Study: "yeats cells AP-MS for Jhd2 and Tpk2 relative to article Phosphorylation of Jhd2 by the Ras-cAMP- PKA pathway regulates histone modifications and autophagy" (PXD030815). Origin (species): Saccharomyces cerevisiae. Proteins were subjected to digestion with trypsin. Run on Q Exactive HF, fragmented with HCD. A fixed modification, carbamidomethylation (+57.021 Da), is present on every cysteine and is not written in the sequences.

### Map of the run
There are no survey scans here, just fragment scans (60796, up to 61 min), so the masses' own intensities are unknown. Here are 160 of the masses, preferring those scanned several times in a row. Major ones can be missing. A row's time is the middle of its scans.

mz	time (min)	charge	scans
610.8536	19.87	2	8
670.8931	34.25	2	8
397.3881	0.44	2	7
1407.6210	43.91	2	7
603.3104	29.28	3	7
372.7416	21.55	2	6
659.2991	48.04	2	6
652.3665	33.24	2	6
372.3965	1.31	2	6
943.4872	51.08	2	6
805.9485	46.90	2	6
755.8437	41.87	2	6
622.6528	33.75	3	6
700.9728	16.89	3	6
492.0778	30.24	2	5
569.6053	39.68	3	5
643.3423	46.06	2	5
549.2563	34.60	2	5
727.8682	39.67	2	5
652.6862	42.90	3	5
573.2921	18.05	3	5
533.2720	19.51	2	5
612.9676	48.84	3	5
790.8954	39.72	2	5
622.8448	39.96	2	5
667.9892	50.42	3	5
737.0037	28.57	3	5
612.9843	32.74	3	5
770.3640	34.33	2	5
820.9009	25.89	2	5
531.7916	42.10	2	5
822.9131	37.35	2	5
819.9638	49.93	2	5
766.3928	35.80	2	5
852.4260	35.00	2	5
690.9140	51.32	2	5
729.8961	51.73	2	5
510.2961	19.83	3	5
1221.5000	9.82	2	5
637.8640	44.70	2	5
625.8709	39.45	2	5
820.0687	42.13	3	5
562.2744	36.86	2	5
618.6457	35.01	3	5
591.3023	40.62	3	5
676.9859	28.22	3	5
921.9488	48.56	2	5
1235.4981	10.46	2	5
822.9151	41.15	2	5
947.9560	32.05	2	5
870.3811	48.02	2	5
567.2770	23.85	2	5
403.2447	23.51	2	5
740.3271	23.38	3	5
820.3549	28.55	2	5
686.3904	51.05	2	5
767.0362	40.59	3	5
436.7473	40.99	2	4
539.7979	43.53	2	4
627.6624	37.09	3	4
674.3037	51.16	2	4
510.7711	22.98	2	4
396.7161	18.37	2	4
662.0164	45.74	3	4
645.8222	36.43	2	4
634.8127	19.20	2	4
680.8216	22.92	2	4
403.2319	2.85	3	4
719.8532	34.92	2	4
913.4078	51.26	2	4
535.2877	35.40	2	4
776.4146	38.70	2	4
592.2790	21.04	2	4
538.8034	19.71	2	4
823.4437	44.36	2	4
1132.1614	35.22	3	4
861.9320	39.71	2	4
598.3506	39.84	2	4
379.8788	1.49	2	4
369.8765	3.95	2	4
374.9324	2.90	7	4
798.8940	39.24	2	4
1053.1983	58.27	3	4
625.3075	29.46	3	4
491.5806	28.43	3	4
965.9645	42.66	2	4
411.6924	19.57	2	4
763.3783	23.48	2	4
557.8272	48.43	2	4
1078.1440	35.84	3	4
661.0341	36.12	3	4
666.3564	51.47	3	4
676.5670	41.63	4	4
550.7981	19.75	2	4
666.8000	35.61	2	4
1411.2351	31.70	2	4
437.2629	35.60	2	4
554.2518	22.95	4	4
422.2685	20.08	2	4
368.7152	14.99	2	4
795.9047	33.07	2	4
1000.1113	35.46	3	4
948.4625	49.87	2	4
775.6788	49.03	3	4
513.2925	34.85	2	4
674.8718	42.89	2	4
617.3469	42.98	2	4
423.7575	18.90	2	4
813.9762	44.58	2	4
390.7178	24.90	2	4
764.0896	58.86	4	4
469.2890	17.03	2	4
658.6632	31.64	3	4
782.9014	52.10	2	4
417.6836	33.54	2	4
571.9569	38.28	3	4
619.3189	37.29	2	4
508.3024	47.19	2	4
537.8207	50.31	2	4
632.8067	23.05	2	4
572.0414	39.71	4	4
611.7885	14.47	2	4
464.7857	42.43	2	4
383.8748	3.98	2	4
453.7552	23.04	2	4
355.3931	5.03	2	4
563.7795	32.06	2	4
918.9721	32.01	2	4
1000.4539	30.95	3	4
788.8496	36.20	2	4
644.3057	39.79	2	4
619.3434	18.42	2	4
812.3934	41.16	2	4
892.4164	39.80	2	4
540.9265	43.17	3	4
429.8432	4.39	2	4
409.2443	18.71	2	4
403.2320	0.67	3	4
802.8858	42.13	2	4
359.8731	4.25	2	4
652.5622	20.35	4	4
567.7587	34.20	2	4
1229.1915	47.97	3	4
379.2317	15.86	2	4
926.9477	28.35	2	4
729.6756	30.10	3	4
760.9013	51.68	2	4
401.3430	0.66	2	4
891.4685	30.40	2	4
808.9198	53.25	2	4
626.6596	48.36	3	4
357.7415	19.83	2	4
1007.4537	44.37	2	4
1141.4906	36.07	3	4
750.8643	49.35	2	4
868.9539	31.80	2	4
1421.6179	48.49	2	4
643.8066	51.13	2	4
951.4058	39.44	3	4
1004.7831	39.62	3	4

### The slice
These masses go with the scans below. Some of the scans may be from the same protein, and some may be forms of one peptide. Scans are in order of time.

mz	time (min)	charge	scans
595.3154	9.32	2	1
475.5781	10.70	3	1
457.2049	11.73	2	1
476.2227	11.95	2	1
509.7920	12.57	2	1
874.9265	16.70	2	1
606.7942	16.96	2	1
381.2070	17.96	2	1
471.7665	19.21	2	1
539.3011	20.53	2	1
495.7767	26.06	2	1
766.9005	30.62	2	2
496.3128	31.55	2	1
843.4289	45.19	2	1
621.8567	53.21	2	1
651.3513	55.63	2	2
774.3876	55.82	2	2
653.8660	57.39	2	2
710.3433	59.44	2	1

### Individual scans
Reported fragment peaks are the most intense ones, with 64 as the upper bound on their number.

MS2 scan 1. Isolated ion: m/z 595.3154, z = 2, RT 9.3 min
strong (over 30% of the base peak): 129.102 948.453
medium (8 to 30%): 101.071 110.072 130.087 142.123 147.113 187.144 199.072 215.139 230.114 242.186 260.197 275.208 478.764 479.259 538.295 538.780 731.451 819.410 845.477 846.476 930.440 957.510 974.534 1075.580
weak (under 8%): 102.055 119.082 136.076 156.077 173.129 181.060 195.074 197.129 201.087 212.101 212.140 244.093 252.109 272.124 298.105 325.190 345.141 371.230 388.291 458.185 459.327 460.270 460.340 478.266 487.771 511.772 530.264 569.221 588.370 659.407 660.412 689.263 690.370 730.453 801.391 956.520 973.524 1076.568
Assignments: 147.11 -> y1+; 260.20 -> y2+; 460.27 -> y4+; 690.37 -> y6+; 819.41 -> y7+; 948.45 -> y8+; 538.78 -> y9++; 242.19 -> b2+; 371.23 -> b3+; 801.39 -> b7+; 930.44 -> b8+; 129.10 -> y1-H2O+; 130.09 -> y1-NH3+; 530.26 -> y9-NH3++; 102.06 -> imm. E
Proposed peptide: LKEETEAELK
How sure: 90%
Next best: nothing close
Likely interfering peptide: ITQDAAEAIKK (2+), giving 215.14 -> b2+; 275.21 -> y2+; 388.29 -> y3+; 459.33 -> y4+; 588.37 -> y5+; 659.41 -> y6+; 845.48 -> y8+

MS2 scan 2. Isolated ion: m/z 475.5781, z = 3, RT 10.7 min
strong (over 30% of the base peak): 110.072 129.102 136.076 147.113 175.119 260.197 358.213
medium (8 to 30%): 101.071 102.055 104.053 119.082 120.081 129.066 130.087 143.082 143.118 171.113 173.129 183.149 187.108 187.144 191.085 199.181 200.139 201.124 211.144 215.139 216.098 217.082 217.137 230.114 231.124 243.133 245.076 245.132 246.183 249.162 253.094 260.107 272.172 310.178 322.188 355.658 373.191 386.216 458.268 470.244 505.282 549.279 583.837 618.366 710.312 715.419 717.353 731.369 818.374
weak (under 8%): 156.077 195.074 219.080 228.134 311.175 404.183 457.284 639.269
Assignments: 147.11 -> y1+; 246.18 -> y2+; 505.28 -> y4+; 618.37 -> y5+; 715.42 -> y6+; 358.21 -> y6++; 639.27 -> b5+; 710.31 -> b6+; 355.66 -> b6++; 404.18 -> b7++; 129.10 -> y1-H2O+; 130.09 -> y1-NH3+; 373.19 -> int LMQ; 470.24 -> int PLMQ; 101.07 -> imm. Q; 102.06 -> imm. E; 104.05 -> imm. M; 110.07 -> imm. H
Proposed peptide: KHDEEAPLMQVK
How sure: 99%
Next best: nothing close

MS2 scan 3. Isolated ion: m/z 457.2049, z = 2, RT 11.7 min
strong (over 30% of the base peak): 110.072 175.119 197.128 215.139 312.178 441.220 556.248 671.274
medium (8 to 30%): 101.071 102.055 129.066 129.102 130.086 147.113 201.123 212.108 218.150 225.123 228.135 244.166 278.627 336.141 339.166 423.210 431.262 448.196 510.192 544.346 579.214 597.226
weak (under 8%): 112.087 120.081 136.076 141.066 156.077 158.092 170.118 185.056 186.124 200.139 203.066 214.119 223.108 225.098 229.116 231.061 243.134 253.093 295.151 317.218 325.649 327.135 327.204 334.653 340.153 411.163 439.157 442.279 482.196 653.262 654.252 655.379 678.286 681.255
Assignments: 175.12 -> y1+; 312.18 -> y2+; 441.22 -> y3+; 556.25 -> y4+; 278.63 -> y4++; 671.27 -> y5+; 336.14 -> y5++; 243.13 -> b2+; 158.09 -> y1-NH3+; 295.15 -> y2-NH3+; 423.21 -> y3-H2O+; 653.26 -> y5-H2O+; 654.25 -> y5-NH3+; 327.14 -> y5-H2O++; 225.12 -> b2-H2O+; 340.15 -> b3-H2O+; 102.06 -> a1+; 215.14 -> a2+; 448.20 -> precursor-H2O++; 201.12 -> int ID-CO; 203.07 -> int DD-CO; 229.12 -> int ID; 231.06 -> int DD; 110.07 -> imm. H; 112.09 -> imm. R-NH3
Proposed peptide: EIDDEHR
How sure: 99%
Next best: nothing close

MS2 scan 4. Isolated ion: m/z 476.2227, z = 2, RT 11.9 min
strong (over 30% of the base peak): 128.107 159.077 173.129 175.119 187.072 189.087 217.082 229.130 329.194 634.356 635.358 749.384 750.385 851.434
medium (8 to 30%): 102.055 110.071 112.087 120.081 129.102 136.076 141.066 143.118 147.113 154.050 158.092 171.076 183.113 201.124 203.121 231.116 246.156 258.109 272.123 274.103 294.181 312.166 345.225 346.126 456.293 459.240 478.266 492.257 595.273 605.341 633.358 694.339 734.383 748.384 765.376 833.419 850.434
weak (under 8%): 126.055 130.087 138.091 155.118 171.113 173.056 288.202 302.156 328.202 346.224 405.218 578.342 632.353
Assignments: 147.11 -> y1+; 294.18 -> y2+; 595.27 -> y5+; 694.34 -> y6+; 765.38 -> y7+; 187.07 -> b2+; 258.11 -> b3+; 129.10 -> y1-H2O+; 130.09 -> y1-NH3+; 159.08 -> a2+; 102.06 -> imm. E; 120.08 -> imm. F
Proposed peptide: GEAVGDEFK
How sure: 80%
Next best: anything else (confidence 20%)

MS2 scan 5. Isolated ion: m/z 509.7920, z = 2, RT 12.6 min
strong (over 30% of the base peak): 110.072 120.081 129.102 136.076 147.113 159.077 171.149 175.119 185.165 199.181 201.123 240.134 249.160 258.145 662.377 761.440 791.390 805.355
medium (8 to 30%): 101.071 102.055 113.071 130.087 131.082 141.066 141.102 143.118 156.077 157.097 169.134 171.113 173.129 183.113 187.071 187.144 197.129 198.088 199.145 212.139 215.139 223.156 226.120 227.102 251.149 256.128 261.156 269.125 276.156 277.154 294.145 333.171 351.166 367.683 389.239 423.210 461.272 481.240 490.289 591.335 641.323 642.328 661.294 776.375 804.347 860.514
Assignments: 147.11 -> y1+; 276.16 -> y2+; 389.24 -> y3+; 490.29 -> y4+; 591.34 -> y5+; 662.38 -> y6+; 761.44 -> y7+; 860.51 -> y8+; 159.08 -> b2+; 258.15 -> b3+; 129.10 -> y1-H2O+; 130.09 -> y1-NH3+; 141.07 -> b2-H2O+; 240.13 -> b3-H2O+; 131.08 -> a2+; 102.06 -> imm. E
Proposed peptide: GTVVATTLEK
How sure: 99%
Next best: nothing close

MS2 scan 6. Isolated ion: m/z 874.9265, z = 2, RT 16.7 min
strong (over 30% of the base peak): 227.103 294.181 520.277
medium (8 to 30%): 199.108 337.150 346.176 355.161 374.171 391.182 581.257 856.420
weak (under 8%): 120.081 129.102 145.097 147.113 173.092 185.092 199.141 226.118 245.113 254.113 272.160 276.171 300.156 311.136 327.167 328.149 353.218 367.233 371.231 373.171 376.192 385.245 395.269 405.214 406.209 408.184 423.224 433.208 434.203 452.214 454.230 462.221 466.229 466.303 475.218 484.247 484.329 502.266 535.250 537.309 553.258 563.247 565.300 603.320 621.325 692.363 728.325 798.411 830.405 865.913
Assignments: 147.11 -> y1+; 294.18 -> y2+; 423.22 -> y3+; 798.41 -> b7+; 129.10 -> y1-H2O+; 276.17 -> y2-H2O+; 405.21 -> y3-H2O+; 865.91 -> precursor-H2O++; 120.08 -> imm. F
Proposed peptide: RIGQEVDGEAVGDEFK
How sure: 90%
Next best: nothing close

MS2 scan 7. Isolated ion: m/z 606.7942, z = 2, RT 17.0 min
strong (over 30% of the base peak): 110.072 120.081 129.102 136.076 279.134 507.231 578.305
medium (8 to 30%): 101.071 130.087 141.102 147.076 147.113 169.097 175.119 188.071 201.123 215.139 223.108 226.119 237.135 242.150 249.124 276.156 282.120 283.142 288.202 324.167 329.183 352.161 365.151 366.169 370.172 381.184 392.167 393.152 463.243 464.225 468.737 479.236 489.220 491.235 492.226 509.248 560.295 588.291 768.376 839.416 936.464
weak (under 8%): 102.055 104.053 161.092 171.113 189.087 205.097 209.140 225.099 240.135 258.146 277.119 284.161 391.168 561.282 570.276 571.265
Assignments: 147.11 -> y1+; 276.16 -> y2+; 492.23 -> y4+; 768.38 -> y6+; 839.42 -> y7+; 936.46 -> y8+; 468.74 -> y8++; 277.12 -> b2+; 129.10 -> y1-H2O+; 130.09 -> y1-NH3+; 258.15 -> y2-H2O+; 249.12 -> a2+; 102.06 -> imm. E; 120.08 -> imm. F; 136.08 -> imm. Y
Proposed peptide: FEPALYSEEK
How sure: 99%
Next best: nothing close

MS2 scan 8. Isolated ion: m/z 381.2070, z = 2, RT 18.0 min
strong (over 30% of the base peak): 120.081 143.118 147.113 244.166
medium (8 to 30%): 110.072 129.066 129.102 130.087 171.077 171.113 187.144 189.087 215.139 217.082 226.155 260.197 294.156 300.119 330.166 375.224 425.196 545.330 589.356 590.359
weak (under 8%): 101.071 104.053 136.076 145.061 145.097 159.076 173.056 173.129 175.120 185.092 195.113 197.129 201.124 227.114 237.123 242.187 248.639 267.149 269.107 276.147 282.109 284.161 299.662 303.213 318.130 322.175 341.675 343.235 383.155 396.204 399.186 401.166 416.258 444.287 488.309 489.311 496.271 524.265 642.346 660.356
Assignments: 147.11 -> y1+; 244.17 -> y2+; 343.24 -> y3+; 444.29 -> y4+; 545.33 -> y5+; 660.36 -> y6+; 217.08 -> b2+; 318.13 -> b3+; 129.10 -> y1-H2O+; 130.09 -> y1-NH3+; 226.16 -> y2-H2O+; 642.35 -> y6-H2O+; 300.12 -> b3-H2O+; 401.17 -> b4-H2O+; 189.09 -> a2+
Proposed peptide: TDTTVPK
How sure: 99%
Next best: nothing close

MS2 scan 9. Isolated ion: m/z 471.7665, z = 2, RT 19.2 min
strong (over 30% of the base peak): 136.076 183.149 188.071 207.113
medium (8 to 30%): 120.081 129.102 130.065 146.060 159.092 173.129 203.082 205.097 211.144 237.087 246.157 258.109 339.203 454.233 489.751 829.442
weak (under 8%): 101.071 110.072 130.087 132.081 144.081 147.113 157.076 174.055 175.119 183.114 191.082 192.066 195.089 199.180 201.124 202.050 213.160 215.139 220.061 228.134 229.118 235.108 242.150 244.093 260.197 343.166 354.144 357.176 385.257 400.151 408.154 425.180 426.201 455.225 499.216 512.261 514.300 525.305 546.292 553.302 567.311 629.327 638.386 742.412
Assignments: 175.12 -> y1+; 385.26 -> y3+; 514.30 -> y4+; 629.33 -> y5+; 742.41 -> y6+; 829.44 -> y7+; 201.12 -> b2+; 183.11 -> b2-H2O+; 173.13 -> a2+
Proposed peptide: ISLDEPIR
How sure: 90%
Next best: nothing close

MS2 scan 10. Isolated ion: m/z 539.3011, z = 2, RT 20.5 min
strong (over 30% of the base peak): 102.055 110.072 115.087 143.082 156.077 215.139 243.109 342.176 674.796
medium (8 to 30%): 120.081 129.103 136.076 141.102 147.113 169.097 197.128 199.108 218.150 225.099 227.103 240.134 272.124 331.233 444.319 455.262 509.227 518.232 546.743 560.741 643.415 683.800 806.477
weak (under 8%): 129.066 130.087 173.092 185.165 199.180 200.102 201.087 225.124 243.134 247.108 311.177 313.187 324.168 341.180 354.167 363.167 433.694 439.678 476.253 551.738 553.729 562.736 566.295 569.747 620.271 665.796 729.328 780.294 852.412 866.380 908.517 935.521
Assignments: 147.11 -> y1+; 218.15 -> y2+; 331.23 -> y3+; 444.32 -> y4+; 643.42 -> y6+; 806.48 -> y7+; 935.52 -> y8+; 143.08 -> b2+; 272.12 -> b3+; 129.10 -> y1-H2O+; 130.09 -> y1-NH3+; 115.09 -> a2+; 102.06 -> imm. E; 136.08 -> imm. Y
Proposed peptide: AAEYAQLLAK
How sure: 99%
Next best: nothing close

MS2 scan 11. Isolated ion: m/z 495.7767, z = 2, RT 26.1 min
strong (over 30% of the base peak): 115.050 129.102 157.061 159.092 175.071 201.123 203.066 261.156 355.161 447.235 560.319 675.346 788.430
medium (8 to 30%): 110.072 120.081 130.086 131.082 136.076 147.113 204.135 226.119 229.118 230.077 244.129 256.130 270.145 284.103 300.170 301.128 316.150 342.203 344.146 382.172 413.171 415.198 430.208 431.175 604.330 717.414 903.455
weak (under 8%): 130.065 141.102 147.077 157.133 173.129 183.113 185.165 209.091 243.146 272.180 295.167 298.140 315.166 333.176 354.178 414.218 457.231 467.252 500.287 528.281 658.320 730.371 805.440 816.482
Assignments: 147.11 -> y1+; 204.14 -> y2+; 333.18 -> y3+; 604.33 -> y6+; 717.41 -> y7+; 816.48 -> y8+; 175.07 -> b2+; 129.10 -> y1-H2O+; 130.09 -> y1-NH3+; 315.17 -> y3-H2O+; 316.15 -> y3-NH3+; 157.06 -> b2-H2O+; 256.13 -> b3-H2O+; 147.08 -> a2+
Proposed peptide: SSVLSALEGK
How sure: 99%
Next best: nothing close

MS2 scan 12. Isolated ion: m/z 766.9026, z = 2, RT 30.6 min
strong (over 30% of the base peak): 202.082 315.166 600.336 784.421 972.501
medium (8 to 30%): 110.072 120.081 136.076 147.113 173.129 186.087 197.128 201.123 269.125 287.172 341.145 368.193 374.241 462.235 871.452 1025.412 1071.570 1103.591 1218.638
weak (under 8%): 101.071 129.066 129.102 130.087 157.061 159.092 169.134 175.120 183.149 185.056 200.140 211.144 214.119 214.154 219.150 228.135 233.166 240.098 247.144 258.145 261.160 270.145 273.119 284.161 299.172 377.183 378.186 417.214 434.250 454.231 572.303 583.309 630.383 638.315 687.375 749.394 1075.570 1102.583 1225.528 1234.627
Assignments: 147.11 -> y1+; 374.24 -> y3+; 600.34 -> y5+; 687.38 -> y6+; 784.42 -> y7+; 871.45 -> y8+; 972.50 -> y9+; 1071.57 -> y10+; 1218.64 -> y11+; 202.08 -> b2+; 315.17 -> b3+; 462.24 -> b4+; 129.10 -> y1-H2O+; 130.09 -> y1-NH3+; 583.31 -> y5-NH3+; 185.06 -> b2-NH3+; 287.17 -> a3+; 173.13 -> int VT-CO; 200.14 -> int NI-CO; 201.12 -> int VT; 219.15 -> int FV-CO; 228.14 -> int NI; 233.17 -> int IF-CO; 247.14 -> int FV; 261.16 -> int IF; 341.15 -> int PEN; 454.23 -> int PENL; 638.32 -> int PSPENL; 120.08 -> imm. F
Proposed peptide: SNIFVTSPSPENLK
How sure: 99%
Next best: nothing close

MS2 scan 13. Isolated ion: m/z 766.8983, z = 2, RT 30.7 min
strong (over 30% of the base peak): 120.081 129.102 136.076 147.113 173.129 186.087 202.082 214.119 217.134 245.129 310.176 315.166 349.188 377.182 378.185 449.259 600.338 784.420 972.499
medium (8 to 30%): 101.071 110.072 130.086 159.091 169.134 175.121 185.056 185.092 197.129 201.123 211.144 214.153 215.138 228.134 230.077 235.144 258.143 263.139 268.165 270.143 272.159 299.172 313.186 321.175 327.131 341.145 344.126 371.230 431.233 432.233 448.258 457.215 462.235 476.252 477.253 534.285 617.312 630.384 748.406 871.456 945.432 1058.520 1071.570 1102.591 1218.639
The same precursor as scan 12 and at about the same time. Shared peaks include scan 12's b4+, y1+, y5+, y7+, y8+, y9+, y10+ and y11+.
Assignments: 147.11 -> y1+; 600.34 -> y5+; 784.42 -> y7+; 871.46 -> y8+; 972.50 -> y9+; 1071.57 -> y10+; 1218.64 -> y11+; 202.08 -> b2+; 315.17 -> b3+; 462.24 -> b4+; 129.10 -> y1-H2O+; 130.09 -> y1-NH3+; 185.06 -> b2-NH3+; 341.15 -> int PEN; 120.08 -> imm. F
Proposed peptide: SNIFVTSPSPENLK
How sure: 99%
Next best: nothing close

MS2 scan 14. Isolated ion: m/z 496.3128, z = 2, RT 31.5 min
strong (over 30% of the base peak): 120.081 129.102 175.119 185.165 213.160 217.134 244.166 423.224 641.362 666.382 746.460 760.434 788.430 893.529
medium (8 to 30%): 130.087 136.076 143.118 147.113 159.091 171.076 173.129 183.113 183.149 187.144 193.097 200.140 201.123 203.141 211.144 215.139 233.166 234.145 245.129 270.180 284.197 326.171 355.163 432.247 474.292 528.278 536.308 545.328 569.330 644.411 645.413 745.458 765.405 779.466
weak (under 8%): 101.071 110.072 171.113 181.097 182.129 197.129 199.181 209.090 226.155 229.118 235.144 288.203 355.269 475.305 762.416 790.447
Assignments: 147.11 -> y1+; 244.17 -> y2+; 569.33 -> y5+; 666.38 -> y6+; 779.47 -> y7+; 213.16 -> b2+; 129.10 -> y1-H2O+; 130.09 -> y1-NH3+; 226.16 -> y2-H2O+; 185.17 -> a2+; 326.17 -> int PID; 423.22 -> int PPID
Proposed peptide: VLLPPIDPK
How sure: 99%
Next best: nothing close

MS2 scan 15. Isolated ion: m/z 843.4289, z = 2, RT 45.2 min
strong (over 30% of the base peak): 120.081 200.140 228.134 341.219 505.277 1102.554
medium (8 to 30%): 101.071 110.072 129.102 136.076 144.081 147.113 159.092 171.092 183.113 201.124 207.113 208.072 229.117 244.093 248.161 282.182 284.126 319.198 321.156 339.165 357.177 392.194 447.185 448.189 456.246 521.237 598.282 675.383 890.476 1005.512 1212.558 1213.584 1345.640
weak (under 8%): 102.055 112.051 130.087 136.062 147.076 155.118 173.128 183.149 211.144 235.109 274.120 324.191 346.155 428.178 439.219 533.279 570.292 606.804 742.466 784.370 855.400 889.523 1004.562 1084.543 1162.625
Assignments: 147.11 -> y1+; 248.16 -> y2+; 319.20 -> y3+; 505.28 -> y4+; 675.38 -> y6+; 890.48 -> y8+; 1102.55 -> y10+; 1345.64 -> y12+; 228.13 -> b2+; 341.22 -> b3+; 456.25 -> b4+; 129.10 -> y1-H2O+; 130.09 -> y1-NH3+; 1084.54 -> y10-H2O+; 1213.58 -> y11-NH3+; 606.80 -> y11-H2O++; 324.19 -> b3-NH3+; 439.22 -> b4-NH3+; 200.14 -> a2+; 201.12 -> int LD-CO; 229.12 -> int LD; 244.09 -> int DQ; 357.18 -> int LDQ; 428.18 -> int QPDS; 598.28 -> int PDSQGI; 101.07 -> imm. Q; 159.09 -> imm. W
Proposed peptide: NLLDQPDSQGIWATK
How sure: 99%
Next best: nothing close

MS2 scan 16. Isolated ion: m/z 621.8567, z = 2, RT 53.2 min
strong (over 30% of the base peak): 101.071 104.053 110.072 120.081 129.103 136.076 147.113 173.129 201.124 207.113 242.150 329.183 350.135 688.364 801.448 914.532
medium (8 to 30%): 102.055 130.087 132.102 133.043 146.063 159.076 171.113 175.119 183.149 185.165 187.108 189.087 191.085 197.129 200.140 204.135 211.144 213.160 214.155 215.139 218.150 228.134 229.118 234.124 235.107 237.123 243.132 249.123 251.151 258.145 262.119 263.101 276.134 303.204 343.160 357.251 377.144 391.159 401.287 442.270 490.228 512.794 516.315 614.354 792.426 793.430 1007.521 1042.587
Assignments: 175.12 -> y1+; 401.29 -> y3+; 516.32 -> y4+; 688.36 -> y6+; 801.45 -> y7+; 914.53 -> y8+; 1042.59 -> y9+; 201.12 -> b2+; 329.18 -> b3+; 442.27 -> b4+; 512.79 -> y9-H2O++; 173.13 -> a2+; 101.07 -> imm. Q
Proposed peptide: SLQLIGDDLIR
How sure: 99%
Next best: nothing close

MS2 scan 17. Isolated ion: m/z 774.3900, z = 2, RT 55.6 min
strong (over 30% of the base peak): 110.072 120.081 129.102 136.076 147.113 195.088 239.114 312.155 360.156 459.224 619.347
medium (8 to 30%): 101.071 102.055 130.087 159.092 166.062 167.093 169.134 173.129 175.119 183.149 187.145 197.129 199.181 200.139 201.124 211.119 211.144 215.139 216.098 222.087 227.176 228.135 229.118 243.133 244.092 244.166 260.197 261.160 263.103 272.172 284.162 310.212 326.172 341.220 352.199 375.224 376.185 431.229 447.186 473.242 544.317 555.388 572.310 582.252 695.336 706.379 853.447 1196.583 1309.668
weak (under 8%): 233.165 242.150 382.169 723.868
Assignments: 147.11 -> y1+; 260.20 -> y2+; 375.22 -> y3+; 619.35 -> y5+; 706.38 -> y6+; 853.45 -> y7+; 1196.58 -> y10+; 1309.67 -> y11+; 723.87 -> y12++; 239.11 -> b2+; 352.20 -> b3+; 582.25 -> b5+; 695.34 -> b6+; 129.10 -> y1-H2O+; 130.09 -> y1-NH3+; 211.12 -> a2+; 360.16 -> int PFD; 376.19 -> int DIF; 447.19 -> int SPFD; 473.24 -> int PFDL; 110.07 -> imm. H; 120.08 -> imm. F
Proposed peptide: THLDDIFSPFDLK
How sure: 99%
Next best: nothing close

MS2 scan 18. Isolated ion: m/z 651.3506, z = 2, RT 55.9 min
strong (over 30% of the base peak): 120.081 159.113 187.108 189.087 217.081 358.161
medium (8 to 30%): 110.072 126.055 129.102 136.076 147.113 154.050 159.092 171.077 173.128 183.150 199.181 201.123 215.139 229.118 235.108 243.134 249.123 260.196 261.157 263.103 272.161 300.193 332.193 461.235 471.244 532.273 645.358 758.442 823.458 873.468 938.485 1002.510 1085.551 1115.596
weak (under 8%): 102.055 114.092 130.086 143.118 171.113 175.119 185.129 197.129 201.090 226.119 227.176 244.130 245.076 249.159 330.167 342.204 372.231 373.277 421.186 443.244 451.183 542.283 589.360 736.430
Assignments: 147.11 -> y1+; 261.16 -> y2+; 332.19 -> y3+; 461.24 -> y4+; 532.27 -> y5+; 645.36 -> y6+; 758.44 -> y7+; 873.47 -> y8+; 1002.51 -> y9+; 1115.60 -> y10+; 187.11 -> b2+; 300.19 -> b3+; 129.10 -> y1-H2O+; 130.09 -> y1-NH3+; 244.13 -> y2-NH3+; 823.46 -> b8-H2O+; 159.11 -> a2+; 342.20 -> int VLE; 358.16 -> int LED; 471.24 -> int LEDI; 102.06 -> imm. E
Proposed peptide: SVLEDIIAEANK
How sure: 99%
Next best: nothing close

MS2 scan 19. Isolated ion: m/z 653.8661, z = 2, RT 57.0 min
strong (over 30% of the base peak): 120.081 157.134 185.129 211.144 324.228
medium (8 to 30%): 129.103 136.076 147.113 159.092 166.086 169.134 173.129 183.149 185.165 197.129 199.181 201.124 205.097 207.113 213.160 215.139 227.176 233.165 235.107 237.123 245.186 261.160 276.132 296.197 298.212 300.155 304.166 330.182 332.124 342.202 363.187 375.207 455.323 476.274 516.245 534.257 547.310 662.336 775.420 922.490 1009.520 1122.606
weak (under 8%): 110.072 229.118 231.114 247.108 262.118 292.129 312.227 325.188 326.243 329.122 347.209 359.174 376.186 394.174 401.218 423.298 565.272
Assignments: 147.11 -> y1+; 363.19 -> y3+; 476.27 -> y4+; 547.31 -> y5+; 662.34 -> y6+; 775.42 -> y7+; 922.49 -> y8+; 1009.52 -> y9+; 1122.61 -> y10+; 185.13 -> b2+; 298.21 -> b3+; 129.10 -> y1-H2O+; 157.13 -> a2+; 300.16 -> int IDA; 376.19 -> int FID; 120.08 -> imm. F
Proposed peptide: AILSFIDAISEK
How sure: 99%
Next best: nothing close

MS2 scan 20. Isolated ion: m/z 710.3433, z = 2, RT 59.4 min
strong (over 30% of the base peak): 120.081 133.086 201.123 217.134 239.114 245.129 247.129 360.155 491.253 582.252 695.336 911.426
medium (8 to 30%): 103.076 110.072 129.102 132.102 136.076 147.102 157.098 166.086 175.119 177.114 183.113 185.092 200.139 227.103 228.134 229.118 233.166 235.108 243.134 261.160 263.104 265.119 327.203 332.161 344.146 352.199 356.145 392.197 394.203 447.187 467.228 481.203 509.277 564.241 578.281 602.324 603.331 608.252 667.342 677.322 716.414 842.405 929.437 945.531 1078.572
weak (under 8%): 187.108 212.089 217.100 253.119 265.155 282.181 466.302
Relative to scan 17, this peptide measures about 128.09 Da lighter. The peaks in common include that scan's b2+, b3+, b5+ and b6+. Shifted by that mass: scan 17's y2+ to 132.10 (y1+ here), y3+ to 247.13 (y2+ here), y5+ to 491.25 (y4+ here), y6+ to 578.28 (y5+ here).
Assignments: 132.10 -> y1+; 247.13 -> y2+; 491.25 -> y4+; 578.28 -> y5+; 239.11 -> b2+; 352.20 -> b3+; 467.23 -> b4+; 582.25 -> b5+; 695.34 -> b6+; 842.41 -> b7+; 929.44 -> b8+; 229.12 -> y2-H2O+; 564.24 -> b5-H2O+; 677.32 -> b6-H2O+; 911.43 -> b8-H2O+; 667.34 -> a6+; 157.10 -> int SP-CO; 185.09 -> int SP; 217.13 -> int PF-CO; 233.17 -> int IF-CO; 235.11 -> int FS; 245.13 -> int PF; 261.16 -> int IF; 263.10 -> int FD; 332.16 -> int FSP; 344.15 -> int LDD; 360.16 -> int PFD; 447.19 -> int SPFD; 481.20 -> int HLDD; 110.07 -> imm. H; 120.08 -> imm. F
Proposed peptide: THLDDIFSPFDL
How sure: 99%
Next best: nothing close

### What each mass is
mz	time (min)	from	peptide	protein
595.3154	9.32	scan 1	LKEETEAELK	RRP8
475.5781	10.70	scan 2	KHDEEAPLMQVK	RRP8
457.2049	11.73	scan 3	EIDDEHR	RPS6A
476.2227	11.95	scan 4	GEAVGDEFK (uncertain)	RPS6A, if the peptide is right
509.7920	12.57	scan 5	GTVVATTLEK	FRE2
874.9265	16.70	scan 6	RIGQEVDGEAVGDEFK	RPS6A
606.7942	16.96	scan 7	FEPALYSEEK	ATE1
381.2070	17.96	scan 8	TDTTVPK	RPS6A
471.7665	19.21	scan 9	ISLDEPIR	KRE33
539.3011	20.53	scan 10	AAEYAQLLAK	RPS6A
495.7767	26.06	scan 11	SSVLSALEGK	RPP2A
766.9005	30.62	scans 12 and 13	SNIFVTSPSPENLK	KRE33
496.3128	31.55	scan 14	VLLPPIDPK	KRE33
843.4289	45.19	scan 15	NLLDQPDSQGIWATK	SDA1
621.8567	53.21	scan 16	SLQLIGDDLIR	FRE2
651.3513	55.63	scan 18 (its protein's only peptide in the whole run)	SVLEDIIAEANK	SET2 (rests on one peptide)
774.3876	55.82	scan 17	THLDDIFSPFDLK	KRE33
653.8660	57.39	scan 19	AILSFIDAISEK	KRE33
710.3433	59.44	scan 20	THLDDIFSPFDL	KRE33

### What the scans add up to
- Scans 1 and 2: 2 peptides of 25S rRNA (adenine(645)-N(1))-methyltransferase (RRP8, P38961). These scans cover residues 45-54 and 88-99 of its 392 residues.
- Scans 3, 6, 8 and 10: 4 peptides of Small ribosomal subunit protein eS6A (RPS6A, P0CX37). These scans cover residues 17-23, 31-46, 125-131 and 205-214 of its 236 residues. Scan 4 may belong here too.
- Scans 5 and 16: 2 peptides of Ferric/cupric reductase transmembrane component 2 (FRE2, P36033). These scans cover residues 437-447 and 630-639 of its 711 residues.
- Scans 9, 12, 13, 14, 17, 19 and 20: 6 peptides of RNA cytidine acetyltransferase (KRE33, P53914). These scans cover residues 262-273, 306-319, 468-475, 566-574 and 828-840 of its 1056 residues.